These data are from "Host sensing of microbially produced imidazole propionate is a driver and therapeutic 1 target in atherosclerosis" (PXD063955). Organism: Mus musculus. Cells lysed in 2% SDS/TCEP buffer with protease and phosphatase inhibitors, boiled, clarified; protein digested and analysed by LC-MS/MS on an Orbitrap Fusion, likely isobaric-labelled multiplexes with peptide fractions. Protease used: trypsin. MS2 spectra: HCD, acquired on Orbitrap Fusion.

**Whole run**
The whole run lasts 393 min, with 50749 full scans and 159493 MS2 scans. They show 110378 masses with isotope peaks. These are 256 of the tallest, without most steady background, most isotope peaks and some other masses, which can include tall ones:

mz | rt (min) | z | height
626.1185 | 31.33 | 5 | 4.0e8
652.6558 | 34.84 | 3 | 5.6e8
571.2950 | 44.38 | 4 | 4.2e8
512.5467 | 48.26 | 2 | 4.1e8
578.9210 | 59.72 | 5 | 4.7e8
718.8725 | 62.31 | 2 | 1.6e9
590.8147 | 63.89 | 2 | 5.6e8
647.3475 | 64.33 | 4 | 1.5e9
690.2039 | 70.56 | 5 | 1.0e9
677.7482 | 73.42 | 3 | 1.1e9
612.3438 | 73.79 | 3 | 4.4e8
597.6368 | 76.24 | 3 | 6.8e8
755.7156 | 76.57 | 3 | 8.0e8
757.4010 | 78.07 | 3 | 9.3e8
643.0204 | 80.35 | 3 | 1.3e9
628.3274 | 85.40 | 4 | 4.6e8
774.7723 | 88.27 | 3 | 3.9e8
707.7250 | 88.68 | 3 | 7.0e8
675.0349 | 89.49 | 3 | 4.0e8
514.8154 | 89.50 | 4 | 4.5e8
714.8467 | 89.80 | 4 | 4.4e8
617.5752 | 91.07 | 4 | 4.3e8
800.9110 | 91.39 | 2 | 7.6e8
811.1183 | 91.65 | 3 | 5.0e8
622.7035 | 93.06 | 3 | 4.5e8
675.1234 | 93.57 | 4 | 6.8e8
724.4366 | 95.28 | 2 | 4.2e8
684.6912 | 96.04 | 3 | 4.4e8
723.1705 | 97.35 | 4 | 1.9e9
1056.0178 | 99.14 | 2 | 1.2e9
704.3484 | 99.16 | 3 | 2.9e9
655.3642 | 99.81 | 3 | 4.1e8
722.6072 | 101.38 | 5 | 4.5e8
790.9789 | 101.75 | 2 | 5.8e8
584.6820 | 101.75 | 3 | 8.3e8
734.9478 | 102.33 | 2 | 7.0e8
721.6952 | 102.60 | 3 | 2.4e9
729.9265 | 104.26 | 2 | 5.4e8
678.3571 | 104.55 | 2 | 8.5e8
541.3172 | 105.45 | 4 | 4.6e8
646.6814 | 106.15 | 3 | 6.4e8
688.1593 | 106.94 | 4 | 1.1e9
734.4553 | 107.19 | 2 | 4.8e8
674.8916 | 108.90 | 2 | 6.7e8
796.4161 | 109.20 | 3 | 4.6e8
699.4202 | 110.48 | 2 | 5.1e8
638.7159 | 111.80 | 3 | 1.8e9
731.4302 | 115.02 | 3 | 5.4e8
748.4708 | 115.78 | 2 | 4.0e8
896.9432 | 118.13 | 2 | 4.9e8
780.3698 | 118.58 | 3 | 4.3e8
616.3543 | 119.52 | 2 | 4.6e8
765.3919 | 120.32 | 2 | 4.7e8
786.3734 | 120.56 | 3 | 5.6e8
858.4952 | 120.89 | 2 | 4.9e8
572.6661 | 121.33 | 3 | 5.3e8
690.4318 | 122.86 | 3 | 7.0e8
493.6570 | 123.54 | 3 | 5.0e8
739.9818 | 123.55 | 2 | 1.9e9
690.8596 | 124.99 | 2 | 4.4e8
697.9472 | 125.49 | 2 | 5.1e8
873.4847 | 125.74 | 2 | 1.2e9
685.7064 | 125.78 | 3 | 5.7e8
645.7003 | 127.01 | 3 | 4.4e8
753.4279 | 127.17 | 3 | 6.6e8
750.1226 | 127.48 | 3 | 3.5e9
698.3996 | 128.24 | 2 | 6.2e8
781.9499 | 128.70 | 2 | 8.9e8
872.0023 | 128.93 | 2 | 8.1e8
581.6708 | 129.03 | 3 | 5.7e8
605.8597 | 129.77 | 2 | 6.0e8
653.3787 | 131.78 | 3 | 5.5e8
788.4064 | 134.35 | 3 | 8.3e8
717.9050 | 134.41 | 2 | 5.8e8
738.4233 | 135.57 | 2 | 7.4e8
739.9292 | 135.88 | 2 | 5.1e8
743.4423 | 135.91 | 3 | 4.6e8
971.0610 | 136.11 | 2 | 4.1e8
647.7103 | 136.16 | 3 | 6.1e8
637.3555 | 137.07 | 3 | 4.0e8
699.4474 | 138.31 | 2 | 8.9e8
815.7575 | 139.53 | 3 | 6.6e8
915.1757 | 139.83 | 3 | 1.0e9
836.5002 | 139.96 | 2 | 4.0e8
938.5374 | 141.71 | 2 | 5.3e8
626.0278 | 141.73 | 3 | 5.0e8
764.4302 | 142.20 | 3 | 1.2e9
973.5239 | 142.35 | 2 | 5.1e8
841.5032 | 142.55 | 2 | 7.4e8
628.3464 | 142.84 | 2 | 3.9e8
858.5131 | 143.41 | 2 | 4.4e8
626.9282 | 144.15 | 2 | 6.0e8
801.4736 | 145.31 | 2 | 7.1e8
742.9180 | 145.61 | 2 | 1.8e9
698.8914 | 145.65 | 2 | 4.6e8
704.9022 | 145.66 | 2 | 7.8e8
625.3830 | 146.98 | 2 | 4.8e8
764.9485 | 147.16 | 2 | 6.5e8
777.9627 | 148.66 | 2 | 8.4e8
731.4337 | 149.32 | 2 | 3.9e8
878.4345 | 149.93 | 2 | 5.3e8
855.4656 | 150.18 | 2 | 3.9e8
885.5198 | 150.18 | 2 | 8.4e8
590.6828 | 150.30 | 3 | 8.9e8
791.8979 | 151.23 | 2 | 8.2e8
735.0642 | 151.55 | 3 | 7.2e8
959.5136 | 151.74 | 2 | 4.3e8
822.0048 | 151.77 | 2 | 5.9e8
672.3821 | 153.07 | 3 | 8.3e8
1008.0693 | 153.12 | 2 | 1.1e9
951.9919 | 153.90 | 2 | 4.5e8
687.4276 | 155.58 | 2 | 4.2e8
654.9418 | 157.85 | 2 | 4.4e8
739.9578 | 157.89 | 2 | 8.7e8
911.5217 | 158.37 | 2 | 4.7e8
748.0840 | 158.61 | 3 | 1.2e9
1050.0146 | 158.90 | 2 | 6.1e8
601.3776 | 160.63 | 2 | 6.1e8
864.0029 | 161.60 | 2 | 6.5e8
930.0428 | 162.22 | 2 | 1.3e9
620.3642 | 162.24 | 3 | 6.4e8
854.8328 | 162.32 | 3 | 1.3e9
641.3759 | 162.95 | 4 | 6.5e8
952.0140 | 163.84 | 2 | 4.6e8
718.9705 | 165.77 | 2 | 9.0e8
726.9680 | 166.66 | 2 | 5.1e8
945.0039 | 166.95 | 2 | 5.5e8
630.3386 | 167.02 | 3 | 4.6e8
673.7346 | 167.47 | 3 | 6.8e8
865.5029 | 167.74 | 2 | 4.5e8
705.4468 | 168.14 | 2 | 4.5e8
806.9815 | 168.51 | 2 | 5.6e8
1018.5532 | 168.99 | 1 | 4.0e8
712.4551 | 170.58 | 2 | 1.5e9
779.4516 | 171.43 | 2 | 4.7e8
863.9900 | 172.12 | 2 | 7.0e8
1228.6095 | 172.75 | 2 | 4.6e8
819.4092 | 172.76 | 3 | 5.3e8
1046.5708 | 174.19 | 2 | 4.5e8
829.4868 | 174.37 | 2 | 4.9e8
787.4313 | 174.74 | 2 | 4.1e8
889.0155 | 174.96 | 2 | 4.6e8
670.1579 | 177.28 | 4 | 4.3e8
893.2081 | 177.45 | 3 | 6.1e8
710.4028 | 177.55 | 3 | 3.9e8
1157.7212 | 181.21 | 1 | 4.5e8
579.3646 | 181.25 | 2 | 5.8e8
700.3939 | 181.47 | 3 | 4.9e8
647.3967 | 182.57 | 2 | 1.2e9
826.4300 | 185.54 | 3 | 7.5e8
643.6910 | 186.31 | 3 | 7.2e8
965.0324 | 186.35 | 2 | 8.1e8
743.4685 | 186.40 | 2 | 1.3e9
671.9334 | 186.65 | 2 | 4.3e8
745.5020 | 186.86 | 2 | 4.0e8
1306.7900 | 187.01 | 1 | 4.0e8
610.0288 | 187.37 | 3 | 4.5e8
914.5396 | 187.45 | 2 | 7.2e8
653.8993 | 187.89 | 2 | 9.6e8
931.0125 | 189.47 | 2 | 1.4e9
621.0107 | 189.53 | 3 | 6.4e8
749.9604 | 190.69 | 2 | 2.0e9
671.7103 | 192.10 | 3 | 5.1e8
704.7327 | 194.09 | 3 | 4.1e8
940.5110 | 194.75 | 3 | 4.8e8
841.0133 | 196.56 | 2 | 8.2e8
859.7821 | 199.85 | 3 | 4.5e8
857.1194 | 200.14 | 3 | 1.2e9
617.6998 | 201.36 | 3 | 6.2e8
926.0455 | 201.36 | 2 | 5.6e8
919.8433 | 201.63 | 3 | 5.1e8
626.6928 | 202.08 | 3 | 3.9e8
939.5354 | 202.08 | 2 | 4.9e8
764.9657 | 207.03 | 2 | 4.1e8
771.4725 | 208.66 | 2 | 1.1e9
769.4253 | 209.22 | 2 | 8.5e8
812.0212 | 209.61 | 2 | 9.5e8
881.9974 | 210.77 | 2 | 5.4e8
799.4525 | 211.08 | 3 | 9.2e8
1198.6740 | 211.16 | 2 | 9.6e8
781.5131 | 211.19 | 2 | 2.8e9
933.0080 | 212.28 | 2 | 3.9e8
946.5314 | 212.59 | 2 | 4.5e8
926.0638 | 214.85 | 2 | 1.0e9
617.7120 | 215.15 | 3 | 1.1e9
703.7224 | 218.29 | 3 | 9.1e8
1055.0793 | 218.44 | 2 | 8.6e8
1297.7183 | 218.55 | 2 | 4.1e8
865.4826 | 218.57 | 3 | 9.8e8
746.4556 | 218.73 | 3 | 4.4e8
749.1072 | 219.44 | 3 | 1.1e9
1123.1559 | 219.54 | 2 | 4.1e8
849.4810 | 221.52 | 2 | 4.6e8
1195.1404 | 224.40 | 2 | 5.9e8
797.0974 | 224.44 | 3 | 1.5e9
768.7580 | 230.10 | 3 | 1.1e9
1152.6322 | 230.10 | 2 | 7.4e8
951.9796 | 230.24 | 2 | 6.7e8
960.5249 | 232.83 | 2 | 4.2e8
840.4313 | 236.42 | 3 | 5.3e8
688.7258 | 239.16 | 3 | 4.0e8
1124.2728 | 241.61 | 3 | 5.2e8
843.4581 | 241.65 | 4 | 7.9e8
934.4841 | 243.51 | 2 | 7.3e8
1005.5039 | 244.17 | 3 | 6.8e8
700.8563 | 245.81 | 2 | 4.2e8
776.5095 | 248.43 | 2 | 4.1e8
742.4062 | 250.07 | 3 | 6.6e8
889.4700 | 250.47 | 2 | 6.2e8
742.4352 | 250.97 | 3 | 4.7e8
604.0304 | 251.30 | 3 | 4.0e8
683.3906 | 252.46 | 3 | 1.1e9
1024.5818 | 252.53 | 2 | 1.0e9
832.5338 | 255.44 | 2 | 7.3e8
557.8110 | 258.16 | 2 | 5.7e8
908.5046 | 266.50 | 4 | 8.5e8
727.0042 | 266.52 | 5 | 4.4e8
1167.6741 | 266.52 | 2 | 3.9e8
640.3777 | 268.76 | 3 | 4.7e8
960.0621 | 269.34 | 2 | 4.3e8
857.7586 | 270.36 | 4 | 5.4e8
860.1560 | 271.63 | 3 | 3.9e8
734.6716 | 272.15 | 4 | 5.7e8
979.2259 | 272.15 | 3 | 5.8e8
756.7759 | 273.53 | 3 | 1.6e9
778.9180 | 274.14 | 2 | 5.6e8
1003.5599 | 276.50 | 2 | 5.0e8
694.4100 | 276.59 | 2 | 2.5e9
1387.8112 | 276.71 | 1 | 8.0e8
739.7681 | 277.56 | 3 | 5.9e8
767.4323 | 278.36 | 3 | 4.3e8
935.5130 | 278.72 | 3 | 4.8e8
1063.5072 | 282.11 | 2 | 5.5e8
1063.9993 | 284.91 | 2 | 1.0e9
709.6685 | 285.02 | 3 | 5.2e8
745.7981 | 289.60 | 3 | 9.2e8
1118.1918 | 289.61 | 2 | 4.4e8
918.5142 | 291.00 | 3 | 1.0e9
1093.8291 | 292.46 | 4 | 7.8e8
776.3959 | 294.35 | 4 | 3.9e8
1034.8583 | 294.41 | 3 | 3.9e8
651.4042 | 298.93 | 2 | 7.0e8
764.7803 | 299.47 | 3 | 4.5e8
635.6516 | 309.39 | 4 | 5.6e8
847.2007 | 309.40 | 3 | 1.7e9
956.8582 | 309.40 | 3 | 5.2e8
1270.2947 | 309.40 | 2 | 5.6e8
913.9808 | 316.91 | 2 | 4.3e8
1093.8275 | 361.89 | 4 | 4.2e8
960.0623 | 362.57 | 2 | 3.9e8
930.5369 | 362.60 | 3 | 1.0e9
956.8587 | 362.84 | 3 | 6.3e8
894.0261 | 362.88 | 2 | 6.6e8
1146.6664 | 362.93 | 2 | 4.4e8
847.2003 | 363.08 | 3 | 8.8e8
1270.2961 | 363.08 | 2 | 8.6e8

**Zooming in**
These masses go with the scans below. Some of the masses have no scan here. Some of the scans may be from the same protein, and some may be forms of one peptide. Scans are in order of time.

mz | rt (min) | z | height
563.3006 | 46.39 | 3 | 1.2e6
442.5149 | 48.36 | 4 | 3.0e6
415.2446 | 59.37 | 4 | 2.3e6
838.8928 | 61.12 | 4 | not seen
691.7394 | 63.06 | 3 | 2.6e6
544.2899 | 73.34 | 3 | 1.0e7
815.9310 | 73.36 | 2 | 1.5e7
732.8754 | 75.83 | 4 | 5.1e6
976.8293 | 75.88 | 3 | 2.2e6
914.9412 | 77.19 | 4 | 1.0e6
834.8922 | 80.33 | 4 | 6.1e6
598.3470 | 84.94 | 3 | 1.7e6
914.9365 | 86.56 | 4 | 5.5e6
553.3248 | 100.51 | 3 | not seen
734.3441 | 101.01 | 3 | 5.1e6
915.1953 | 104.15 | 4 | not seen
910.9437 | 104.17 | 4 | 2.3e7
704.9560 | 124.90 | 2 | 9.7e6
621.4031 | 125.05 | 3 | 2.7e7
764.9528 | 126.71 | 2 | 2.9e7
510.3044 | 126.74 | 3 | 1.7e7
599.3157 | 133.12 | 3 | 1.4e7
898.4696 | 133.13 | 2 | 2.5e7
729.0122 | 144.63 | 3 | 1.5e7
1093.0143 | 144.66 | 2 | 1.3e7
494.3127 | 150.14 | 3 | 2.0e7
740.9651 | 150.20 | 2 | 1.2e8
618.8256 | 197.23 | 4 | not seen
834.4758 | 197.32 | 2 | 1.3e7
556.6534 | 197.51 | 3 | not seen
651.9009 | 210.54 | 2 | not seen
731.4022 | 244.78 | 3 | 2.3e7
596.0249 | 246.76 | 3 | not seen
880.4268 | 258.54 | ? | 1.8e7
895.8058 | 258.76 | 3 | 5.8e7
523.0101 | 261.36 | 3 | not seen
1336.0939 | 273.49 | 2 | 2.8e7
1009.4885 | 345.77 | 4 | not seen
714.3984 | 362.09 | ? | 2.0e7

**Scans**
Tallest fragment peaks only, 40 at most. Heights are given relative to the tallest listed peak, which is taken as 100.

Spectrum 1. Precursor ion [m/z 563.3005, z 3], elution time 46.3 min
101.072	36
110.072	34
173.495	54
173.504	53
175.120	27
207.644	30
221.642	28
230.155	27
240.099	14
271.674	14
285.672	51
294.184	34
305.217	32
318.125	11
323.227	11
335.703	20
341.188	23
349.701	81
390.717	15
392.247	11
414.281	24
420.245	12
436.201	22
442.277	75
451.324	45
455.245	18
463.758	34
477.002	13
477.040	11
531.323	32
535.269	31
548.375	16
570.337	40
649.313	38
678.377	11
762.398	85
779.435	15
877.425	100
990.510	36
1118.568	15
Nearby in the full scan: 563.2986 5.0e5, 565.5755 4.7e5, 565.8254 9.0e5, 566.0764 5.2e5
Fragment assignments: imm Q (101.072), imm H (110.072), y1 (175.120), b1^2 (221.642), b2^2 (285.672), intact tag (305.217), y2-17 (318.125), b3-17^2 (341.188), b3^2 (349.701), a1 (414.281), y3 (436.201), b1 (442.277), b5-17^2 (455.245), b5^2 (463.758), y4 (535.269), b2 (570.337), y5 (649.313), y6 (762.398), y7 (877.425), y8 (990.510), y9 (1118.568)
Rank 1: [TMTpro]-HQQIDLNVTC[Carbamidomethyl]R, probability 0.99
Protein: CD44 antigen (Cd44, P15379)

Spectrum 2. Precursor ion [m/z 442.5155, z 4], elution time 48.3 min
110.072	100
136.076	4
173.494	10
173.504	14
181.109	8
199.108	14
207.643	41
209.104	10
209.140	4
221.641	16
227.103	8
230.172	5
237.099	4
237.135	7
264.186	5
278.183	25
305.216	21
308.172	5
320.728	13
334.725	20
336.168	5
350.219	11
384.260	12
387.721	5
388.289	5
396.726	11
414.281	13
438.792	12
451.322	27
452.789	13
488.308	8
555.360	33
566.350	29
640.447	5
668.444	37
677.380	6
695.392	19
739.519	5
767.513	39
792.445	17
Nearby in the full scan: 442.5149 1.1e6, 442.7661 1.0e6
Fragment assignments: imm H (110.072), int HA-28 (181.109), int PE-28 (199.108), int HA (209.104), int VH-28 (209.140), b1^2 (221.641), int PE (227.103), int VH (237.135), b2^2 (278.183), intact tag (305.216), int VHA (308.172), b3^2 (334.725), int LVH (350.219), b4^2 (384.260), y4-18^2 (387.721), y4^2 (396.726), a1 (414.281), y1 (451.322), b5^2 (452.789), b6^2 (488.308), b2 (555.360), y2 (566.350), a3 (640.447), b3 (668.444), y3-18 (677.380), y3 (695.392), a4 (739.519), b4 (767.513), y4 (792.445)
Rank 1: [TMTpro]-HLLVHAPEDK[TMTpro], probability 0.99
Protein: ATP-citrate synthase (Acly, Q91V92)

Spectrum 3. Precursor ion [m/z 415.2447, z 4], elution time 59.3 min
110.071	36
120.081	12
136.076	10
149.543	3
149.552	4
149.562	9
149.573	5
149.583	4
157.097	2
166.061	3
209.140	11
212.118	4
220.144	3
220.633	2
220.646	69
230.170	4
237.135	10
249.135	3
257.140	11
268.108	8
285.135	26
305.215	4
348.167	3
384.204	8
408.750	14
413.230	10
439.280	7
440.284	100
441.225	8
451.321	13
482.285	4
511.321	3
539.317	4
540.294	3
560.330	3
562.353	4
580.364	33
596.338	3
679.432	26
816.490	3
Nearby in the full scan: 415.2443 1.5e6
Fragment assignments: imm H (110.071), imm F (120.081), imm Y (136.076), int GV (157.097), int HV-28 (209.140), int HV (237.135), int FH-28 (257.140), int FH (285.135), intact tag (305.215), int VFH (384.204), y4^2 (408.750), a1 (440.284), int GVFH (441.225), y1 (451.321), y5^2 (482.285), a2 (511.321), b2 (539.317), y7^2 (560.330), y2-18 (562.353), y2 (580.364), b3 (596.338), y3 (679.432), y4 (816.490)
Rank 1: [TMTpro]-YAGVFHVEK[TMTpro], probability 0.99
Protein: CD44 antigen (Cd44, P15379)

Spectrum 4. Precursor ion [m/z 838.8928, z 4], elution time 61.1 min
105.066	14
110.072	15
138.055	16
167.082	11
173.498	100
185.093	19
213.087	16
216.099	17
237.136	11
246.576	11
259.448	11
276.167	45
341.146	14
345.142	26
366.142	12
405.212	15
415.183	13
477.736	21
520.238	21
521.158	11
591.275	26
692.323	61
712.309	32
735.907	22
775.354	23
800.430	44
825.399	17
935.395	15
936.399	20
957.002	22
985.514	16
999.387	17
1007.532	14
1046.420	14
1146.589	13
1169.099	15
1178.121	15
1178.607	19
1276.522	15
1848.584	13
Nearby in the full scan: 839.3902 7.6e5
Fragment assignments: imm H (110.072), int PS-18 (167.082), int PS (185.093), int PD (213.087), b2 (216.099), int VH (237.136), y2 (276.167), int PDQ (341.146), b3 (345.142), y3 (405.212), int PSET (415.183), y4 (520.238), y5 (591.275), y6 (692.323), b6 (712.309), b10^2 (735.907), b11^2 (800.430), b7 (825.399), y8-64 (935.395), b14^2 (957.002), y8 (999.387)
Rank 1: SQEMVHLVNK[TMTpro]EPSETPDQC[Carbamidomethyl]M[Oxidation]TADETR, probability 0.98
Protein: CD44 antigen (Cd44, P15379)

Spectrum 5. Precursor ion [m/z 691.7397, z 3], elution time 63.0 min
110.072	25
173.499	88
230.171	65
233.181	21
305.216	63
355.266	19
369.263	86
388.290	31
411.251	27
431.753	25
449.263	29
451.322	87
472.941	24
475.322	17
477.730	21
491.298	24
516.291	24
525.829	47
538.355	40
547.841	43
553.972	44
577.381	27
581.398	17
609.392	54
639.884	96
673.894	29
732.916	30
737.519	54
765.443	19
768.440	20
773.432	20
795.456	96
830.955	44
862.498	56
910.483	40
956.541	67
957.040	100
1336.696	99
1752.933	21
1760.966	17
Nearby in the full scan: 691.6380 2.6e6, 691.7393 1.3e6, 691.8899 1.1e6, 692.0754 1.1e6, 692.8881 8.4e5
Fragment assignments: intact tag (305.216), b1^2 (369.263), y1 (451.322), b4^2 (525.829), y2 (538.355), y3 (609.392), b6^2 (639.884), b8^2 (732.916), b1 (737.519), b9^2 (768.440), y5 (795.456), y6 (910.483), y10 (1336.696)
Rank 1: [TMTpro]-K[TMTpro]PSELN[Deamidated]GEASK[TMTpro], probability 0.99
Protein: CD44 antigen (Cd44, P15379)

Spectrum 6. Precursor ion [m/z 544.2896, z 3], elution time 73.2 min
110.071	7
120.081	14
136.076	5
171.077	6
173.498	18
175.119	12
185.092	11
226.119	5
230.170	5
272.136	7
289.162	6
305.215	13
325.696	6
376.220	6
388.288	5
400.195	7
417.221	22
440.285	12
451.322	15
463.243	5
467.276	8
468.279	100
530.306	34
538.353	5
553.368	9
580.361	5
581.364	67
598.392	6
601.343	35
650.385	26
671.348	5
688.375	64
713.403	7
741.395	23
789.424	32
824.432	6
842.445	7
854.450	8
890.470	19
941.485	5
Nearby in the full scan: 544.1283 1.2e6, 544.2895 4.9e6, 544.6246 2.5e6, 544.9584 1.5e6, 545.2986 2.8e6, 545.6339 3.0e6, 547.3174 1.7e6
Fragment assignments: imm Y (136.076), y1 (175.119), y2-17 (272.136), y2 (289.162), intact tag (305.215), y3-17 (400.195), y3 (417.221), a1 (440.285), b1 (468.279), y4 (530.306), a2 (553.368), b2 (581.364), y5 (601.343), y6-17 (671.348), y6 (688.375), a3 (713.403), b3 (741.395), y7 (789.424), b4-18 (824.432), b4 (842.445), y8 (890.470)
Rank 1: [TMTpro]-YIC[Carbamidomethyl]TTSAIQNR, probability 0.99
Protein: ATP-citrate synthase (Acly, Q91V92)

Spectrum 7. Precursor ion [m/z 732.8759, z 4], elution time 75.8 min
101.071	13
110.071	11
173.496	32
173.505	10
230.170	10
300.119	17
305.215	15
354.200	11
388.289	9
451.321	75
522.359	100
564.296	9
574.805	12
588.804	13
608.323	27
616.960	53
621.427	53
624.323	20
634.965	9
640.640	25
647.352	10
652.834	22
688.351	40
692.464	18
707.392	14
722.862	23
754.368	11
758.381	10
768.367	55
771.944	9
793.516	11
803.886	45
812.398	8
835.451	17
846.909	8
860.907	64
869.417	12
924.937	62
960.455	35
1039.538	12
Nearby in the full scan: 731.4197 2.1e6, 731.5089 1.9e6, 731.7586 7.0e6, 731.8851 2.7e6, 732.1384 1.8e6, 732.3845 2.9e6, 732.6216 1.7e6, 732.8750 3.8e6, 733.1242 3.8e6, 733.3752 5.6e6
Fragment assignments: imm Q (101.071), imm H (110.071), intact tag (305.215), y1 (451.321), y2 (522.359), b8^2 (588.804), b3 (608.323), y3 (621.427), b9^2 (624.323), b10^2 (652.834), b11^2 (688.351), y4 (692.464), b4 (707.392), b12^2 (768.367), y5 (793.516), b13^2 (803.886), b5 (835.451), b14^2 (860.907), b15^2 (924.937), b16^2 (960.455), b7 (1039.538)
Rank 1: [TMTpro]-SSEVQFGHAGAC[Carbamidomethyl]ANQASETAVAK[TMTpro], probability 0.99
Protein: ATP-citrate synthase (Acly, Q91V92)

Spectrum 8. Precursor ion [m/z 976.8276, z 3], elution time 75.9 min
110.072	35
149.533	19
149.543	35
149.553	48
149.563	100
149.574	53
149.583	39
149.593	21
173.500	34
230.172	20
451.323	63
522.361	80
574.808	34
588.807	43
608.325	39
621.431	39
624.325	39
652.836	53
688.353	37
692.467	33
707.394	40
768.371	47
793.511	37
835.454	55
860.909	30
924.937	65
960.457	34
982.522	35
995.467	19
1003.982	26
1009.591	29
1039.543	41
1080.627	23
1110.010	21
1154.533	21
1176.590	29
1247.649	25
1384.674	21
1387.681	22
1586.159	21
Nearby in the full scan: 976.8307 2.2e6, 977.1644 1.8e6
The same neutral mass as scan 7, at another charge and at about the same time. Shared peaks include that scan's b14^2, b15^2, b16^2, y1, y2, y3, y4 and y5.
Fragment assignments: imm H (110.072), y1 (451.323), y2 (522.361), b8^2 (588.807), b3 (608.325), y3 (621.431), b9^2 (624.325), b10^2 (652.836), b11^2 (688.353), y4 (692.467), b4 (707.394), b12^2 (768.371), y5 (793.511), b5 (835.454), b14^2 (860.909), b15^2 (924.937), b16^2 (960.457), b6 (982.522), b17-17^2 (995.467), b17^2 (1003.982), y7 (1009.591), b7 (1039.543), y8 (1080.627), b19-18^2 (1110.010), b20^2 (1154.533), b8 (1176.590), b9 (1247.649)
Rank 1: [TMTpro]-SSEVQFGHAGAC[Carbamidomethyl]ANQASETAVAK[TMTpro], probability 0.99
Protein: ATP-citrate synthase (Acly, Q91V92)

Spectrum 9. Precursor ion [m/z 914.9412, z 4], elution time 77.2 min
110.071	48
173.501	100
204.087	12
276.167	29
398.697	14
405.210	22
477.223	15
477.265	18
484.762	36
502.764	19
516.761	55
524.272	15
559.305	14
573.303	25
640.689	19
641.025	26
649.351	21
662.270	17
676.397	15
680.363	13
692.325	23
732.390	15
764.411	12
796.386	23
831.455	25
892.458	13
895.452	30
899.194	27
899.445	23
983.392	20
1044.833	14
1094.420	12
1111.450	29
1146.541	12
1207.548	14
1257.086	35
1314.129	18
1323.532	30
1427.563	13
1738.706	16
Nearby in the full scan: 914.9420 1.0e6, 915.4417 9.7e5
Relative to scan 4, the neutral mass is about 304.19 Da heavier. The peaks in common include that scan's y2, y3 and y6. Moved by the same mass: that scan's b3 to 649.351.
Fragment assignments: imm H (110.071), y2 (276.167), y3 (405.210), b6^2 (516.761), b7^2 (573.303), b11^3 (640.689), b11^3 iso1 (641.025), b3 (649.351), y11^2 (662.270), int NK[TMTpro]E (676.397), y6 (692.325), b4-64 (732.390), b4 (796.386), b5-64 (831.455), b5 (895.452), y8 (983.392), y9-17 (1094.420), y9 (1111.450), y11 (1323.532)
Rank 1: [TMTpro]-SQEM[Oxidation]VHLVNK[TMTpro]EPSETPDQC[Carbamidomethyl]MTADETR, probability 0.90
Protein: CD44 antigen (Cd44, P15379)

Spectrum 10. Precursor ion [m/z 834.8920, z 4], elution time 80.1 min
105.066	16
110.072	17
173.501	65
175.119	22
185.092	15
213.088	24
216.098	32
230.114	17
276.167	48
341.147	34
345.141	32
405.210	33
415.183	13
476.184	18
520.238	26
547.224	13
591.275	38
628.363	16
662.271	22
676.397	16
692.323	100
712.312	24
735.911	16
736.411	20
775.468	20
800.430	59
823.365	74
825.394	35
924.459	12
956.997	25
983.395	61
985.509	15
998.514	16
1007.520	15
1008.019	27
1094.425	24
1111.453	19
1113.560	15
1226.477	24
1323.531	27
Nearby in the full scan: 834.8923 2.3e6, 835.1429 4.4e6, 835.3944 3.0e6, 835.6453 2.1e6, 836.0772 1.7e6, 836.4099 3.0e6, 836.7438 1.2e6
Relative to scan 4, this peptide measures about 16.00 Da lighter. Shared peaks include scan 4's b10^2, b11^2, b14^2, y2, y3, y4, y5 and y6. Moved by the same mass: that scan's y8 to 983.395.
Fragment assignments: imm H (110.072), y1 (175.119), int PS (185.092), int PD (213.088), b2 (216.098), y2 (276.167), int PDQ (341.147), b3 (345.141), y3 (405.210), int PSET (415.183), b4 (476.184), y4 (520.238), y9-18^2 (547.224), y5 (591.275), y11^2 (662.271), int NK[TMTpro]E (676.397), y6 (692.323), b6 (712.312), b10^2 (735.911), b10^2 iso1 (736.411), int VNK[TMTpro]E (775.468), b11^2 (800.430), y7 (823.365), b7 (825.394), b8 (924.459), b14^2 (956.997), y8 (983.395), b15-18^2 (998.514), b15^2 (1007.520), b15^2 iso1 (1008.019), y9-17 (1094.425), y9 (1111.453), b17^2 (1113.560), y10 (1226.477), y11 (1323.531)
Rank 1: SQEMVHLVNK[TMTpro]EPSETPDQC[Carbamidomethyl]MTADETR, probability 0.99
Protein: CD44 antigen (Cd44, P15379)

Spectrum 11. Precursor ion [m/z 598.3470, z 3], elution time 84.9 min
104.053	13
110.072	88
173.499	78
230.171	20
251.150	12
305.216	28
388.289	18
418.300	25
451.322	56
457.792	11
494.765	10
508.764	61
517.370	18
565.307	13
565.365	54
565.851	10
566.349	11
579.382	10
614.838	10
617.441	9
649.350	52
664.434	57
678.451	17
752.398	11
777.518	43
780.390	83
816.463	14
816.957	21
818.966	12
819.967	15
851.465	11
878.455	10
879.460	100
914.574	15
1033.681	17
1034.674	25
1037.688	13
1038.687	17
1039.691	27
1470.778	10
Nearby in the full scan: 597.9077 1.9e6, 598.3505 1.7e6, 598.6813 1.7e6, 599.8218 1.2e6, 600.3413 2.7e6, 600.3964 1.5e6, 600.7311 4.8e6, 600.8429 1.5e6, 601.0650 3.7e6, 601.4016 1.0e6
Fragment assignments: imm M (104.053), imm H (110.072), int HL (251.150), intact tag (305.216), y1 (451.322), y5^2 (457.792), b6^2 (508.764), b7^2 (565.307), y2 (565.365), b8^2 (614.838), b3 (649.350), y3 (664.434), a4 (752.398), y4 (777.518), b4 (780.390), a5 (851.465), b5 (879.460), y5 (914.574)
Rank 1: [TMTpro]-SQEMVHLVNK[TMTpro], probability 0.99
Protein: CD44 antigen (Cd44, P15379)

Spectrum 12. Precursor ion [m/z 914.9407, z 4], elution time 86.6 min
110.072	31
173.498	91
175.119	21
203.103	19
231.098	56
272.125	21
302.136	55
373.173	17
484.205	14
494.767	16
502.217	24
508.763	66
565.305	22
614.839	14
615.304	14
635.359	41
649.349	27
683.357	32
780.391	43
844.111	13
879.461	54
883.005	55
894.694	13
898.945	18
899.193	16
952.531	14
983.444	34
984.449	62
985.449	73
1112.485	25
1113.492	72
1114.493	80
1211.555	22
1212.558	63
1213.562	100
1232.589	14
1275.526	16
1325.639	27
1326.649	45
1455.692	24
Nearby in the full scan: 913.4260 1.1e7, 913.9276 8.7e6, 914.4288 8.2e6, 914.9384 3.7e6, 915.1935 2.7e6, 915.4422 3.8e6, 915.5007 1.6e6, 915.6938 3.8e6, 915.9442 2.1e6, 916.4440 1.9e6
Against scan 11, the neutral mass is about 1863.71 Da heavier. Recurring here: scan 11's b3, b4, b5, b6^2, b7^2 and b8^2.
Fragment assignments: imm H (110.072), y1 (175.119), b6^2 (508.763), b7^2 (565.305), b8^2 (614.839), b11^3 (635.359), b3 (649.349), b4 (780.391), b17^3 (844.111), b5 (879.461), precursor-64^4 (898.945), precursor-64^4 iso1 (899.193), b11^2 (952.531), y11-64 (1275.526)
Rank 1: [TMTpro]-SQEMVHLVNK[TMTpro]EPSETPDQC[Carbamidomethyl]M[Oxidation]TADETR, probability 0.90
Protein: CD44 antigen (Cd44, P15379)

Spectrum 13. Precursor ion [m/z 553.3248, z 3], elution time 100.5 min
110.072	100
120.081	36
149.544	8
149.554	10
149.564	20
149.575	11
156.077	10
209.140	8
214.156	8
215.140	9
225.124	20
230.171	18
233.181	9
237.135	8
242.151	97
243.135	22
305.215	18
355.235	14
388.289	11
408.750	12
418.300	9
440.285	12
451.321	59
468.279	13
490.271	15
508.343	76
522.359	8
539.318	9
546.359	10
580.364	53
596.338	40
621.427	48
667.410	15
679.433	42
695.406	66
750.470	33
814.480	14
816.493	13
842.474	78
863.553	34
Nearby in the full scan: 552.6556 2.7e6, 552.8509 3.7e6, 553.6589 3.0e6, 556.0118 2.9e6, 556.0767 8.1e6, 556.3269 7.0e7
The same neutral mass as scan 3, at another charge, but 41 min later. The peaks in common include scan 3's b2, b3, y1, y2, y3, y4 and y4^2.
Fragment assignments: imm H (110.072), imm F (120.081), int HV-28 (209.140), int HV (237.135), intact tag (305.215), y4^2 (408.750), a1 (440.285), y1 (451.321), b1 (468.279), b6^2 (490.271), b2 (539.318), y2 (580.364), b3 (596.338), a4 (667.410), y3 (679.433), b4 (695.406), a5 (814.480), y4 (816.493), b5 (842.474)
Rank 1: [TMTpro]-YAGVFHVEK[TMTpro], probability 0.99
Protein: CD44 antigen (Cd44, P15379)

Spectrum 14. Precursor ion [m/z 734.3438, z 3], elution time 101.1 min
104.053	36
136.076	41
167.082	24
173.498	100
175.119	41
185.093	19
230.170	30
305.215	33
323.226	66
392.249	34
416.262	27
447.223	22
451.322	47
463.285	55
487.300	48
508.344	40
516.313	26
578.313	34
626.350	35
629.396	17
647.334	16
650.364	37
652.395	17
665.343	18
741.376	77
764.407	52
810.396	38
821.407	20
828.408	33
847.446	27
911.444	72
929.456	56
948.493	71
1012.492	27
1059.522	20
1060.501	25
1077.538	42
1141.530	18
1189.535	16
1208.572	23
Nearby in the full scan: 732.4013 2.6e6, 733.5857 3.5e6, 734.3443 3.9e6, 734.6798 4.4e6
Fragment assignments: imm M (104.053), imm Y (136.076), y1 (175.119), intact tag (305.215), b1 (392.249), y3 (416.262), b2 (463.285), y4 (487.300), b3 (626.350), y5 (650.364), b4 (741.376), y6 (764.407), b5-18 (810.396), b5 (828.408), y7-64 (847.446), y7 (911.444), b6 (929.456), y8-64 (948.493), y8 (1012.492), b7 (1060.501), y9-64 (1077.538), y9 (1141.530), b8 (1189.535), y10-64 (1208.572)
Rank 1: [TMTpro]-SAYDSTMETM[Oxidation]NYAQIR, probability 0.99
Protein: ATP-citrate synthase (Acly, Q91V92)

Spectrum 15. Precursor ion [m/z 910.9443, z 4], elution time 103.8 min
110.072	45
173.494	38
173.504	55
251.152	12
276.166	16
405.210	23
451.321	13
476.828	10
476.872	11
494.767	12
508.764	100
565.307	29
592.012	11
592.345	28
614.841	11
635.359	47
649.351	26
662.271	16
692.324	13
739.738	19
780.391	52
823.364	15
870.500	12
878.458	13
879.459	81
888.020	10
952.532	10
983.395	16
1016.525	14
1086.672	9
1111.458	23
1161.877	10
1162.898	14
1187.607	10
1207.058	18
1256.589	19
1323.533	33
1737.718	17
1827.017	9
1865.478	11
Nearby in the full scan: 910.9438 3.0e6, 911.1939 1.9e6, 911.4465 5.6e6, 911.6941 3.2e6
Against scan 10, this peptide measures about 304.21 Da heavier. Shared peaks include scan 10's y2, y3, y6, y7, y8, y9, y11 and y11^2. Shifted by that mass, divided by the ion's charge: scan 10's b3 to 649.351, b4 to 780.391, b6 to 1016.525, b10^2 to 888.020, b11^2 to 952.532.
Fragment assignments: imm H (110.072), int HL (251.152), y2 (276.166), y3 (405.210), b6^2 (508.764), b7^2 (565.307), b10^3 (592.345), b8^2 (614.841), b11^3 (635.359), b3 (649.351), y11^2 (662.271), y6 (692.324), b14^3 (739.738), b4 (780.391), y7 (823.364), b5 (879.459), b10^2 (888.020), b11^2 (952.532), y8 (983.395), b6 (1016.525), y9 (1111.458), y18^2 (1207.058), y19^2 (1256.589), y11 (1323.533), y15 (1737.718)
Rank 1: [TMTpro]-SQEMVHLVNK[TMTpro]EPSETPDQC[Carbamidomethyl]MTADETR, probability 0.99
Protein: CD44 antigen (Cd44, P15379)

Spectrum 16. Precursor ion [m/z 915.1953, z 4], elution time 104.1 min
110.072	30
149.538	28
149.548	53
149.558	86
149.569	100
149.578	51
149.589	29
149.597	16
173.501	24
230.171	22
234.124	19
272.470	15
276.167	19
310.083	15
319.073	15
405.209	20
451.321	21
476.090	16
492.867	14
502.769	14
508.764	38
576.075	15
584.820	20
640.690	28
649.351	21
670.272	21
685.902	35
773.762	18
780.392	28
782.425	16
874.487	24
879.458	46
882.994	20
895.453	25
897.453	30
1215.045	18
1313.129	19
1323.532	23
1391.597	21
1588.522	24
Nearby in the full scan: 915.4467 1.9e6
Fragment assignments: imm H (110.072), y2 (276.167), y3 (405.209), b6^2 (508.764), b3 (649.351), y11^2 (670.272), b4 (780.392), b5 (879.458), y18^2 (1215.045)
Rank 1: [TMTpro]-SQEMVHLVNK[TMTpro]EPSETPDQC[Carbamidomethyl]M[Oxidation]TADETR as its M+1 isotope, probability 0.80; [TMTpro]-SQEMVHLVNK[TMTpro]EP[Oxidation]SETPDQC[Carbamidomethyl]MTADETR as its M+1 isotope, probability 0.05
The fragments leave the site open.
Protein: CD44 antigen (Cd44, P15379)

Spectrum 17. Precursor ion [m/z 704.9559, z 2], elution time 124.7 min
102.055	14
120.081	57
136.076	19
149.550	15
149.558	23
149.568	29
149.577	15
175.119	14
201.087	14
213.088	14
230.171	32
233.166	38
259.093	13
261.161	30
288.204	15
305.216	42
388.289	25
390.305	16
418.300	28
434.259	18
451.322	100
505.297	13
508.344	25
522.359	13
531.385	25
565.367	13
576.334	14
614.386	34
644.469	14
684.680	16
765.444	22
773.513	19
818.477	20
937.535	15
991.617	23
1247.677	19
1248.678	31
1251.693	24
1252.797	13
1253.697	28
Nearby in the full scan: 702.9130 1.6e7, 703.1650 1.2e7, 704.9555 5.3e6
Fragment assignments: imm E (102.055), intact tag (305.216), a1 (390.305), b1 (418.300), y1 (451.322), y2 (508.344), b2 (531.385), b3 (644.469), y4 (765.444), b4 (773.513), y6 (991.617)
Rank 1: [TMTpro]-ILLEQGK[TMTpro], probability 0.98
Protein: Citrate synthase, mitochondrial (Cs, Q9CZU6) (or a close relative)

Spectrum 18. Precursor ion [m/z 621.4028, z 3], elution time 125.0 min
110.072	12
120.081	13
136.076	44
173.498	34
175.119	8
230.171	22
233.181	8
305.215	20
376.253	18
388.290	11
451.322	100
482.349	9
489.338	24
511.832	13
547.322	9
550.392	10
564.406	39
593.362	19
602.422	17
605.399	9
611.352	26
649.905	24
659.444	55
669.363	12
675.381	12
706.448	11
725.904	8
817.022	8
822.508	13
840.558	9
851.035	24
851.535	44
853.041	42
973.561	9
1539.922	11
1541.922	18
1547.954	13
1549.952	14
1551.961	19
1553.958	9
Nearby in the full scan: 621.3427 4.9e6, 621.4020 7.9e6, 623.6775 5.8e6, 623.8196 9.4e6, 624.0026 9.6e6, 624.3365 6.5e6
Fragment assignments: imm Y (136.076), intact tag (305.215), y1 (451.322), b4^2 (511.832), y2 (564.406), b5^2 (593.362), b6^2 (649.905), b7^2 (706.448), y4 (840.558)
Rank 1: [TMTpro]-GK[TMTpro]VEYLLK[TMTpro], probability 0.99
Protein: Chromobox protein homolog 1 (Cbx1, P83917)

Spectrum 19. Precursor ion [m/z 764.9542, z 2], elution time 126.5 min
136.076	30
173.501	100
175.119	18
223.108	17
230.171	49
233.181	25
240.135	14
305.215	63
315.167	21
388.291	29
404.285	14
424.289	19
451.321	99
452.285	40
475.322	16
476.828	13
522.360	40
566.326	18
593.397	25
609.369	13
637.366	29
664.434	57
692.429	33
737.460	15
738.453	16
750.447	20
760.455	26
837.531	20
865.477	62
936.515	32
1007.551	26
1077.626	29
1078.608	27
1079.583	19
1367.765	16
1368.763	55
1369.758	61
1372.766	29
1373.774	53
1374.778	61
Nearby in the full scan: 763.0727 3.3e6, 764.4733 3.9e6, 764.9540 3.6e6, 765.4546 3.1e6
Fragment assignments: intact tag (305.215), a1 (424.289), y1 (451.321), b1 (452.285), y2 (522.360), b3 (566.326), y3 (593.397), a4 (609.369), b4 (637.366), y4 (664.434), b5 (750.447), b6 (865.477), b7 (936.515), b8 (1007.551), y9 (1077.626)
Rank 1: [TMTpro]-FGGALDAAAK[TMTpro], probability 0.99
Protein: ATP-citrate synthase (Acly, Q91V92)

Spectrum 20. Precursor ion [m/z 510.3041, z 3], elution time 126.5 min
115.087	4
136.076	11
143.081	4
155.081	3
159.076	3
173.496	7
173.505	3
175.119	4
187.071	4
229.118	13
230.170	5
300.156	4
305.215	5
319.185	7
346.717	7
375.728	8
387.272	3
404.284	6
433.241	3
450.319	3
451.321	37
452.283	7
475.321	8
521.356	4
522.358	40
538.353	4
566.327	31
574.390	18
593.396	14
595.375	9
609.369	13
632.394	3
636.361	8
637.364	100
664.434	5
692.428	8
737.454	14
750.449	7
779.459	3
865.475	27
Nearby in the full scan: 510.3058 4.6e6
The same neutral mass as scan 19, in a different charge state and at about the same time. Recurring here: scan 19's b3, b4, b5, b6, y1, y2, y3 and y4.
Fragment assignments: int AA-28 (115.087), int AA (143.081), int DA-28 (159.076), int DA (187.071), int LD (229.118), int ALD (300.156), intact tag (305.215), y1 (451.321), b1 (452.283), y2 (522.358), b3 (566.327), y3 (593.396), a4 (609.369), b4 (637.364), y4 (664.434), b5 (750.449), y5 (779.459), b6 (865.475)
Rank 1: [TMTpro]-FGGALDAAAK[TMTpro], probability 0.99
Protein: ATP-citrate synthase (Acly, Q91V92)

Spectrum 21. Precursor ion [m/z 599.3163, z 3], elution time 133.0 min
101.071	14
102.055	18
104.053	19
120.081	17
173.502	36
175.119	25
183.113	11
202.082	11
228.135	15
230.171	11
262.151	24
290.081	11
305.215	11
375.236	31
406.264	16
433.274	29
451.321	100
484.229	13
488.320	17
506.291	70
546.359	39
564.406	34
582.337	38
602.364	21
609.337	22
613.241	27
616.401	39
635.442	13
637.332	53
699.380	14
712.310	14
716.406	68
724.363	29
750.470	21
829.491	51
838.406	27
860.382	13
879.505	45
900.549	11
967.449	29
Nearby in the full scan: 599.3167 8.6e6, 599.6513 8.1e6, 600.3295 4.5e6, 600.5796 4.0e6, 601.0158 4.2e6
Fragment assignments: imm E (102.055), imm M (104.053), y1 (175.119), int SN (202.082), int LN (228.135), y2 (262.151), intact tag (305.215), y3 (375.236), y4 (488.320), b3 (506.291), y5 (602.364), a4 (609.337), b4 (637.332), y6-17 (699.380), y6 (716.406), b5 (724.363), y7 (829.491), b6 (838.406), b7 (967.449)
Rank 1: [TMTpro]-SGGMSNELNNIISR, probability 0.99
Protein: ATP-citrate synthase (Acly, Q91V92)

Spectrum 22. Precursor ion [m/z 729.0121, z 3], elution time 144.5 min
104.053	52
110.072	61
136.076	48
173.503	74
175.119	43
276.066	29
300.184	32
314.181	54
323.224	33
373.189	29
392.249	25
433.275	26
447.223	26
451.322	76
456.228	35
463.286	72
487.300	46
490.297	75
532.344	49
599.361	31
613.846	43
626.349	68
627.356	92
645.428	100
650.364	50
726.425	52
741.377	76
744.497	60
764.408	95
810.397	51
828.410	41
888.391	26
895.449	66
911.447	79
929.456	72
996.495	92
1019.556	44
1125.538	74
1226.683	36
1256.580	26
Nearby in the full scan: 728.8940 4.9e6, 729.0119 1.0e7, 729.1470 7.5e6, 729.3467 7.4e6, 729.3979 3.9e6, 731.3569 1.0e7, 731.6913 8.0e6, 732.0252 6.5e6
Against scan 14, this peptide measures about 16.00 Da lighter. The peaks in common include scan 14's b3, b4, b5, b6, y1, y4, y5 and y6. Shifted by that mass: scan 14's y7 to 895.449, y8 to 996.495, y9 to 1125.538.
Fragment assignments: imm M (104.053), imm Y (136.076), y1 (175.119), b1 (392.249), b2 (463.286), y4 (487.300), b3 (626.349), y5 (650.364), b4 (741.377), y6 (764.408), b5-18 (810.397), b5 (828.410), y15-18^2 (888.391), y7 (895.449), b6-18 (911.447), b6 (929.456), y8 (996.495), y9 (1125.538), y10 (1256.580)
Rank 1: [TMTpro]-SAYDSTMETMNYAQIR, probability 0.99
Protein: ATP-citrate synthase (Acly, Q91V92)

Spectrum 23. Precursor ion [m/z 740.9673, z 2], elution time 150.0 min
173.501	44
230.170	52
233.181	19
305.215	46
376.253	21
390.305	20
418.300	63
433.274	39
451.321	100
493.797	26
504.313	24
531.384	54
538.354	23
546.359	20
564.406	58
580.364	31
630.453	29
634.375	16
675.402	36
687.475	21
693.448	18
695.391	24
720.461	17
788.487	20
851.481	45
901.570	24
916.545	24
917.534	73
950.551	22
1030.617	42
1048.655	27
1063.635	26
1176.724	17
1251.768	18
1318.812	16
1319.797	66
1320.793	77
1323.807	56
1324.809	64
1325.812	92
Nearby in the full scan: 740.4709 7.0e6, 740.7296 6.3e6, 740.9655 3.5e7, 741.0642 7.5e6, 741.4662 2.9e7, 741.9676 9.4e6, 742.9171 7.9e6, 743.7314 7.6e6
Fragment assignments: intact tag (305.215), a1 (390.305), b1 (418.300), y1 (451.321), b2 (531.384), y2 (580.364), b3 (630.453), b4 (687.475), y3 (695.391), y5 (851.481), b6 (901.570), y6 (950.551), b7 (1030.617), y7 (1063.635)
Rank 1: [TMTpro]-LLVGVDEK[TMTpro], probability 0.99
Protein: ATP-citrate synthase (Acly, Q91V92)

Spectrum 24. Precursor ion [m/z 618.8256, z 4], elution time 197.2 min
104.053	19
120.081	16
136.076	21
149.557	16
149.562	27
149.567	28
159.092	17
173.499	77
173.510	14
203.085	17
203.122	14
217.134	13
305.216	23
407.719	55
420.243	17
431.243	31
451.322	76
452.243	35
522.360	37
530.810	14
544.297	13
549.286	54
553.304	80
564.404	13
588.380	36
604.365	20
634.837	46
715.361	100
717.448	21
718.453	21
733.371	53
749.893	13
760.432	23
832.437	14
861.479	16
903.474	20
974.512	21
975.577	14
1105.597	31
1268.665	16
Fragment assignments: imm M (104.053), imm F (120.081), imm Y (136.076), int AM (203.085), intact tag (305.216), b1 (420.243), y5^2 (431.243), y1 (451.322), y7-18^2 (544.297), b2 (549.286), y7^2 (553.304), y2 (588.380), y8^2 (634.837), b4-18 (715.361), b4 (733.371), y10^2 (749.893), y4 (760.432), b5 (832.437), y5 (861.479), b6 (903.474), b7 (974.512), y7 (1105.597), y8 (1268.665)
Rank 1: [TMTpro]-DEPSVAAMVYPFTGDHK[TMTpro], probability 0.99
Protein: ATP-citrate synthase (Acly, Q91V92)

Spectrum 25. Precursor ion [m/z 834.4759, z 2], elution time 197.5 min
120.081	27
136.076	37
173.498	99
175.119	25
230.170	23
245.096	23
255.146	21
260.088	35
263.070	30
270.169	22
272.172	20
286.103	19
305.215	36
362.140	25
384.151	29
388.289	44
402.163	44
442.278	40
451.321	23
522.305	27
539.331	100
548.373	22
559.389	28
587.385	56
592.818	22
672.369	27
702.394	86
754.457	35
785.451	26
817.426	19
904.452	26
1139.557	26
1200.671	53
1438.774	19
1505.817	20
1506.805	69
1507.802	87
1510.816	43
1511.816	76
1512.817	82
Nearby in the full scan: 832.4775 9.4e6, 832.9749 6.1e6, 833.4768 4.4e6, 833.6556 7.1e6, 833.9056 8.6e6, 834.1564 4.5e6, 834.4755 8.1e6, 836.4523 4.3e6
Fragment assignments: imm F (120.081), imm Y (136.076), y1 (175.119), y2-17 (255.146), y2 (272.172), intact tag (305.215), b3 (672.369), y7 (754.457), b4 (785.451), y11 (1200.671)
Rank 1: [TMTpro]-YGFIEGNVVIPR, probability 0.99
Protein: CD44 antigen (Cd44, P15379)

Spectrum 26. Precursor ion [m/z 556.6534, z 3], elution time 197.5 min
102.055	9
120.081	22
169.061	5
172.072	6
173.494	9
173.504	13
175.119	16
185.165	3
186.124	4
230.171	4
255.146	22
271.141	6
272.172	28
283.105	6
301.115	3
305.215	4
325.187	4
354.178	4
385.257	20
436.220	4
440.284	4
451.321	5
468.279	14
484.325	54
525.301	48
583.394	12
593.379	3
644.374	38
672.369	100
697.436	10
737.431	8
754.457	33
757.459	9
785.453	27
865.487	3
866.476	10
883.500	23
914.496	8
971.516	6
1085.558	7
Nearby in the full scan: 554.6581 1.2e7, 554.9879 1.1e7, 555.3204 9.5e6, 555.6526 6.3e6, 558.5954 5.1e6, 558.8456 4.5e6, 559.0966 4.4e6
The same neutral mass as scan 25, at another charge and at about the same time. Recurring here: scan 25's b3, b4, y1, y2 and y7.
Fragment assignments: imm E (102.055), imm F (120.081), int GN (172.072), y1 (175.119), y2-17 (255.146), int GNV (271.141), y2 (272.172), int EGN-18 (283.105), int EGN (301.115), intact tag (305.215), y3 (385.257), a1 (440.284), b1 (468.279), y4 (484.325), b2 (525.301), y5 (583.394), a3 (644.374), b3 (672.369), y6 (697.436), y7-17 (737.431), y7 (754.457), a4 (757.459), b4 (785.453), y8-18 (865.487), y8-17 (866.476), y8 (883.500), b5 (914.496), b6 (971.516), b7 (1085.558)
Rank 1: [TMTpro]-YGFIEGNVVIPR, probability 0.99
Protein: CD44 antigen (Cd44, P15379)

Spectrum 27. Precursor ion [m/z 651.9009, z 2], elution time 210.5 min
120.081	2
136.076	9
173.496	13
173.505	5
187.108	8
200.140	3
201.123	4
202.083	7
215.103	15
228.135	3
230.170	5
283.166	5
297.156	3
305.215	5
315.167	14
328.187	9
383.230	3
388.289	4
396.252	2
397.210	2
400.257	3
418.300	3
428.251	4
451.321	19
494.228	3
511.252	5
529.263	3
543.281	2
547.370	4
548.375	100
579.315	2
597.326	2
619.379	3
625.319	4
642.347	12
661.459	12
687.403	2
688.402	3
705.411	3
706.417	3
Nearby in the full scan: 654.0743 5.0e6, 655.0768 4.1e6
Fragment assignments: a2 (187.108), int NL-28 (200.140), int LS (201.123), int SN (202.083), b2 (215.103), int NL (228.135), int LSN-18 (297.156), intact tag (305.215), int LSN (315.167), b3 (328.187), b4-18 (397.210), int LSNL (428.251), y1 (451.321), b5-18 (511.252), b5 (529.263), y2 (548.375), b6-17 (625.319), b6 (642.347), y3 (661.459)
Rank 1: DVLSNLIPK[TMTpro], probability 0.99
Protein: Citrate synthase, mitochondrial (Cs, Q9CZU6)

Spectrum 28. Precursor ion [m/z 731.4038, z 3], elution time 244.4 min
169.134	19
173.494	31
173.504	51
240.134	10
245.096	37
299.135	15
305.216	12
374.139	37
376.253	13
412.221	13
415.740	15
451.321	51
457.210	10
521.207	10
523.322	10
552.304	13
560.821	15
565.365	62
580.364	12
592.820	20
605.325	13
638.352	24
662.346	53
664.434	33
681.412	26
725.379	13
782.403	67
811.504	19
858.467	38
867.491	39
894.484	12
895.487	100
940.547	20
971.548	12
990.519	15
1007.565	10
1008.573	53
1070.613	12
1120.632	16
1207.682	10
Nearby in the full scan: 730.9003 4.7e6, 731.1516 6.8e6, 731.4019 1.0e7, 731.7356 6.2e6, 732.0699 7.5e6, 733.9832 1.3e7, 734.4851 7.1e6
Fragment assignments: int PM[Oxidation] (245.096), intact tag (305.216), int PM[Oxidation]E (374.139), b1 (376.253), y1 (451.321), int PM[Oxidation]EF (521.207), b2 (523.322), y7-64^2 (560.821), y2 (565.365), y7^2 (592.820), b3 (638.352), y3 (664.434), b4 (725.379), b5 (782.403), y4 (811.504), a6 (867.491), b6 (895.487), y5 (940.547), b7 (1008.573), y7-64 (1120.632)
Rank 1: [TMTpro]-AFDSGIIPM[Oxidation]EFVNK[TMTpro], probability 0.99
Protein: ATP-citrate synthase (Acly, Q91V92)

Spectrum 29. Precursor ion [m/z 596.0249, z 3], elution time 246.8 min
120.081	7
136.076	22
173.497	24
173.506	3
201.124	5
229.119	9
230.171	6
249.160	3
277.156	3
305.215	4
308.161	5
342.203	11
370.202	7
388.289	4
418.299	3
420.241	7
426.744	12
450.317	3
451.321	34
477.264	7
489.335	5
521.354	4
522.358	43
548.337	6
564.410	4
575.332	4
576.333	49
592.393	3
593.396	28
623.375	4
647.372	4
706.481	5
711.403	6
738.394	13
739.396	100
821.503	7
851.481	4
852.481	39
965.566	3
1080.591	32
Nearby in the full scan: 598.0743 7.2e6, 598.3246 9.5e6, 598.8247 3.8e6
Fragment assignments: imm Y (136.076), int LD-28 (201.124), int LD (229.119), int YI-28 (249.160), int YI (277.156), intact tag (305.215), int ILD (342.203), b1 (420.241), y1 (451.321), b2 (477.264), y2 (522.358), a3 (548.337), b3 (576.333), y3 (593.396), y4 (706.481), a4 (711.403), b4 (739.396), y5 (821.503), b5 (852.481), b6 (965.566), b7 (1080.591)
Rank 1: [TMTpro]-DGVYILDLAAK[TMTpro], probability 0.99
Protein: ATP-citrate synthase (Acly, Q91V92)

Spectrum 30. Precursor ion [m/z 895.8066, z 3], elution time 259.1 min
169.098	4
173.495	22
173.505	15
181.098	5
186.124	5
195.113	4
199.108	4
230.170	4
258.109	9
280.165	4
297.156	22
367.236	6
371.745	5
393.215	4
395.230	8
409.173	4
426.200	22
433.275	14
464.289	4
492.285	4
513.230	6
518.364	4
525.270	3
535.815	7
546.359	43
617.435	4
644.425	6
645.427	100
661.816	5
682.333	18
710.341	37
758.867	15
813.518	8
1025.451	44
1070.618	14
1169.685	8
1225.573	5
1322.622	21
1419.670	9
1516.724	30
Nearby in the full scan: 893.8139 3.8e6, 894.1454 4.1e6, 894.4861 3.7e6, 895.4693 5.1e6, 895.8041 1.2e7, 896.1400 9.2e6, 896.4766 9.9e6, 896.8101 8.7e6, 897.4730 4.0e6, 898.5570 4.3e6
Fragment assignments: int PA (169.098), int PT-18 (181.098), int PP (195.113), int PT (199.108), int QE (258.109), int PAQ (297.156), int PPPT (393.215), int PPTV (395.230), int PAQE (426.200), b2 (433.275), int PPPTV (492.285), y8^2 (513.230), a3 (518.364), int PAQEV (525.270), b3 (546.359), a4 (617.435), b4 (645.427), y11^2 (661.816), y5 (682.333), y12^2 (710.341), y13^2 (758.867), b6 (813.518), y8 (1025.451), b8 (1070.618), b9 (1169.685), y10 (1225.573), y11 (1322.622), y12 (1419.670), y13 (1516.724)
Rank 1: [TMTpro]-GAIVPAQEVPPPTVPMDYSWAR, probability 0.99
Protein: ATP-citrate synthase (Acly, Q91V92)

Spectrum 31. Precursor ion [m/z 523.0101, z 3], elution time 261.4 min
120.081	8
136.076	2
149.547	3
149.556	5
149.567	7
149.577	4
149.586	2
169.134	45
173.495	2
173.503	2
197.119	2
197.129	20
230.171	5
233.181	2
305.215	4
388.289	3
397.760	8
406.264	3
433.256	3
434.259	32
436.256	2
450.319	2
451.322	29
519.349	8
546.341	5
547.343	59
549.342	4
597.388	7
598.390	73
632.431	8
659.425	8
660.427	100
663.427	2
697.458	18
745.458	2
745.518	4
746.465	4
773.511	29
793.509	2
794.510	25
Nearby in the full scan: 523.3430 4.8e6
Fragment assignments: imm F (120.081), int PV-28 (169.134), int PV (197.129), intact tag (305.215), y4^2 (397.760), a1 (406.264), b1 (434.259), y1 (451.322), a2 (519.349), b2 (547.343), y2 (598.390), a3 (632.431), b3 (660.427), y3 (697.458), a4 (745.518), b4 (773.511), y4 (794.510)
Rank 1: [TMTpro]-EILIPVFK[TMTpro], probability 0.99
Protein: ATP-citrate synthase (Acly, Q91V92)

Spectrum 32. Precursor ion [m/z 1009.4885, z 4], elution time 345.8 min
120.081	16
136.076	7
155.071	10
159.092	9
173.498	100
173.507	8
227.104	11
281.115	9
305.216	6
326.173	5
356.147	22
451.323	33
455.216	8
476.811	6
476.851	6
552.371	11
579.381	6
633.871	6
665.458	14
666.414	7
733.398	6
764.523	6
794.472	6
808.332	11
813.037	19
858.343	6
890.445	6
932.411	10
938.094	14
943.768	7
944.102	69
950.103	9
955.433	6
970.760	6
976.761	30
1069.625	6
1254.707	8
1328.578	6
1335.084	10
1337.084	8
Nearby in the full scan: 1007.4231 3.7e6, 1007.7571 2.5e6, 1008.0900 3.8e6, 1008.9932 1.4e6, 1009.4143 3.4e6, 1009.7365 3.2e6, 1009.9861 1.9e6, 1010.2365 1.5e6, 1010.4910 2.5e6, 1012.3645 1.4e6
Fragment assignments: imm F (120.081), imm W (159.092), intact tag (305.216), y1 (451.323), y2 (579.381), y3 (666.414), y4 (794.472), b6 (955.433), y8 (1254.707)
Rank 1: [TMTpro]-GFSDEDNTWEPEENLDC[Carbamidomethyl]PDLIAEFLQSQK[TMTpro], probability 0.60
Protein: Chromobox protein homolog 1 (Cbx1, P83917), if the peptide is right

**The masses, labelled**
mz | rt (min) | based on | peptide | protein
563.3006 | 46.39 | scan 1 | [TMTpro]-HQQIDLNVTC[Carbamidomethyl]R | Cd44
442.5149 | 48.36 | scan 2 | [TMTpro]-HLLVHAPEDK[TMTpro] | Acly
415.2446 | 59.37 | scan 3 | [TMTpro]-YAGVFHVEK[TMTpro] | Cd44
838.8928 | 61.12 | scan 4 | SQEMVHLVNK[TMTpro]EPSETPDQC[Carbamidomethyl]M[Oxidation]TADETR | Cd44
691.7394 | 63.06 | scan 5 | [TMTpro]-K[TMTpro]PSELN[Deamidated]GEASK[TMTpro] | Cd44
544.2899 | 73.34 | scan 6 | [TMTpro]-YIC[Carbamidomethyl]TTSAIQNR | Acly
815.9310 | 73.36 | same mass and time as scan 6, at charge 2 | [TMTpro]-YIC[Carbamidomethyl]TTSAIQNR | Acly
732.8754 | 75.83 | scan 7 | [TMTpro]-SSEVQFGHAGAC[Carbamidomethyl]ANQASETAVAK[TMTpro] | Acly
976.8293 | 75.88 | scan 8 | [TMTpro]-SSEVQFGHAGAC[Carbamidomethyl]ANQASETAVAK[TMTpro] | Acly
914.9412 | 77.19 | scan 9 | [TMTpro]-SQEM[Oxidation]VHLVNK[TMTpro]EPSETPDQC[Carbamidomethyl]MTADETR | Cd44
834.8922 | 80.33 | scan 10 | SQEMVHLVNK[TMTpro]EPSETPDQC[Carbamidomethyl]MTADETR | Cd44
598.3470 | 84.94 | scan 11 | [TMTpro]-SQEMVHLVNK[TMTpro] | Cd44
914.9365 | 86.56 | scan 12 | [TMTpro]-SQEMVHLVNK[TMTpro]EPSETPDQC[Carbamidomethyl]M[Oxidation]TADETR | Cd44
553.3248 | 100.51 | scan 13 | [TMTpro]-YAGVFHVEK[TMTpro] | Cd44
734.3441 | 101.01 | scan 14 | [TMTpro]-SAYDSTMETM[Oxidation]NYAQIR | Acly
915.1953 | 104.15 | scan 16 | [TMTpro]-SQEMVHLVNK[TMTpro]EPSETPDQC[Carbamidomethyl]M[Oxidation]TADETR as its M+1 isotope (site uncertain) | Cd44
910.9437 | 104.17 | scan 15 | [TMTpro]-SQEMVHLVNK[TMTpro]EPSETPDQC[Carbamidomethyl]MTADETR | Cd44
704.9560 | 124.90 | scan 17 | [TMTpro]-ILLEQGK[TMTpro] | Cs (or a close relative)
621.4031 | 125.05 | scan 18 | [TMTpro]-GK[TMTpro]VEYLLK[TMTpro] | Cbx1
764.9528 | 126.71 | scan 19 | [TMTpro]-FGGALDAAAK[TMTpro] | Acly
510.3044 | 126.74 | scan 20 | [TMTpro]-FGGALDAAAK[TMTpro] | Acly
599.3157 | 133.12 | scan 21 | [TMTpro]-SGGMSNELNNIISR | Acly
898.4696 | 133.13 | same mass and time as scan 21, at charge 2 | [TMTpro]-SGGMSNELNNIISR | Acly
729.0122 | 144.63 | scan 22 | [TMTpro]-SAYDSTMETMNYAQIR | Acly
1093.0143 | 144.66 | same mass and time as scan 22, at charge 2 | [TMTpro]-SAYDSTMETMNYAQIR | Acly
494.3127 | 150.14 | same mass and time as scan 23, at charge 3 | [TMTpro]-LLVGVDEK[TMTpro] | Acly
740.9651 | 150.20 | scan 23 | [TMTpro]-LLVGVDEK[TMTpro] | Acly
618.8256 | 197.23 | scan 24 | [TMTpro]-DEPSVAAMVYPFTGDHK[TMTpro] | Acly
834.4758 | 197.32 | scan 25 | [TMTpro]-YGFIEGNVVIPR | Cd44
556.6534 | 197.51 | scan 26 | [TMTpro]-YGFIEGNVVIPR | Cd44
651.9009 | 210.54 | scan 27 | DVLSNLIPK[TMTpro] | Cs
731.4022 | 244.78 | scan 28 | [TMTpro]-AFDSGIIPM[Oxidation]EFVNK[TMTpro] | Acly
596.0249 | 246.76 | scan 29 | [TMTpro]-DGVYILDLAAK[TMTpro] | Acly
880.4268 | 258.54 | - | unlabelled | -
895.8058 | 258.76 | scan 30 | [TMTpro]-GAIVPAQEVPPPTVPMDYSWAR | Acly
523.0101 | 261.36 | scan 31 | [TMTpro]-EILIPVFK[TMTpro] | Acly
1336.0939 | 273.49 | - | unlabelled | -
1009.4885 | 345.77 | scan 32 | [TMTpro]-GFSDEDNTWEPEENLDC[Carbamidomethyl]PDLIAEFLQSQK[TMTpro] (uncertain) | Cbx1, if the peptide is right
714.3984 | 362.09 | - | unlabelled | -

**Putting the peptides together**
- Scans 1, 3, 4, 5, 9, 10, 11, 12, 13, 15, 16, 25 and 26: 6 peptides of CD44 antigen (Cd44, P15379). These scans cover residues 21-40, 81-92 and 731-767 of its 778 residues.
- Scans 2, 6, 7, 8, 14, 19, 20, 21, 22, 23, 24, 28, 29, 30 and 31: 12 peptides of ATP-citrate synthase (Acly, Q91V92). These scans cover residues 18-28, 152-159, 168-177, 210-220, 512-528, 537-544, 567-582, 653-666, 743-765, 798-819, 925-934 and 939-952 of its 1091 residues.
- Scans 17 and 27: 2 peptides of Citrate synthase, mitochondrial (Cs, Q9CZU6). These scans cover residues 35-43 and 387-393 of its 464 residues. 1 of the peptides could also come from a close relative.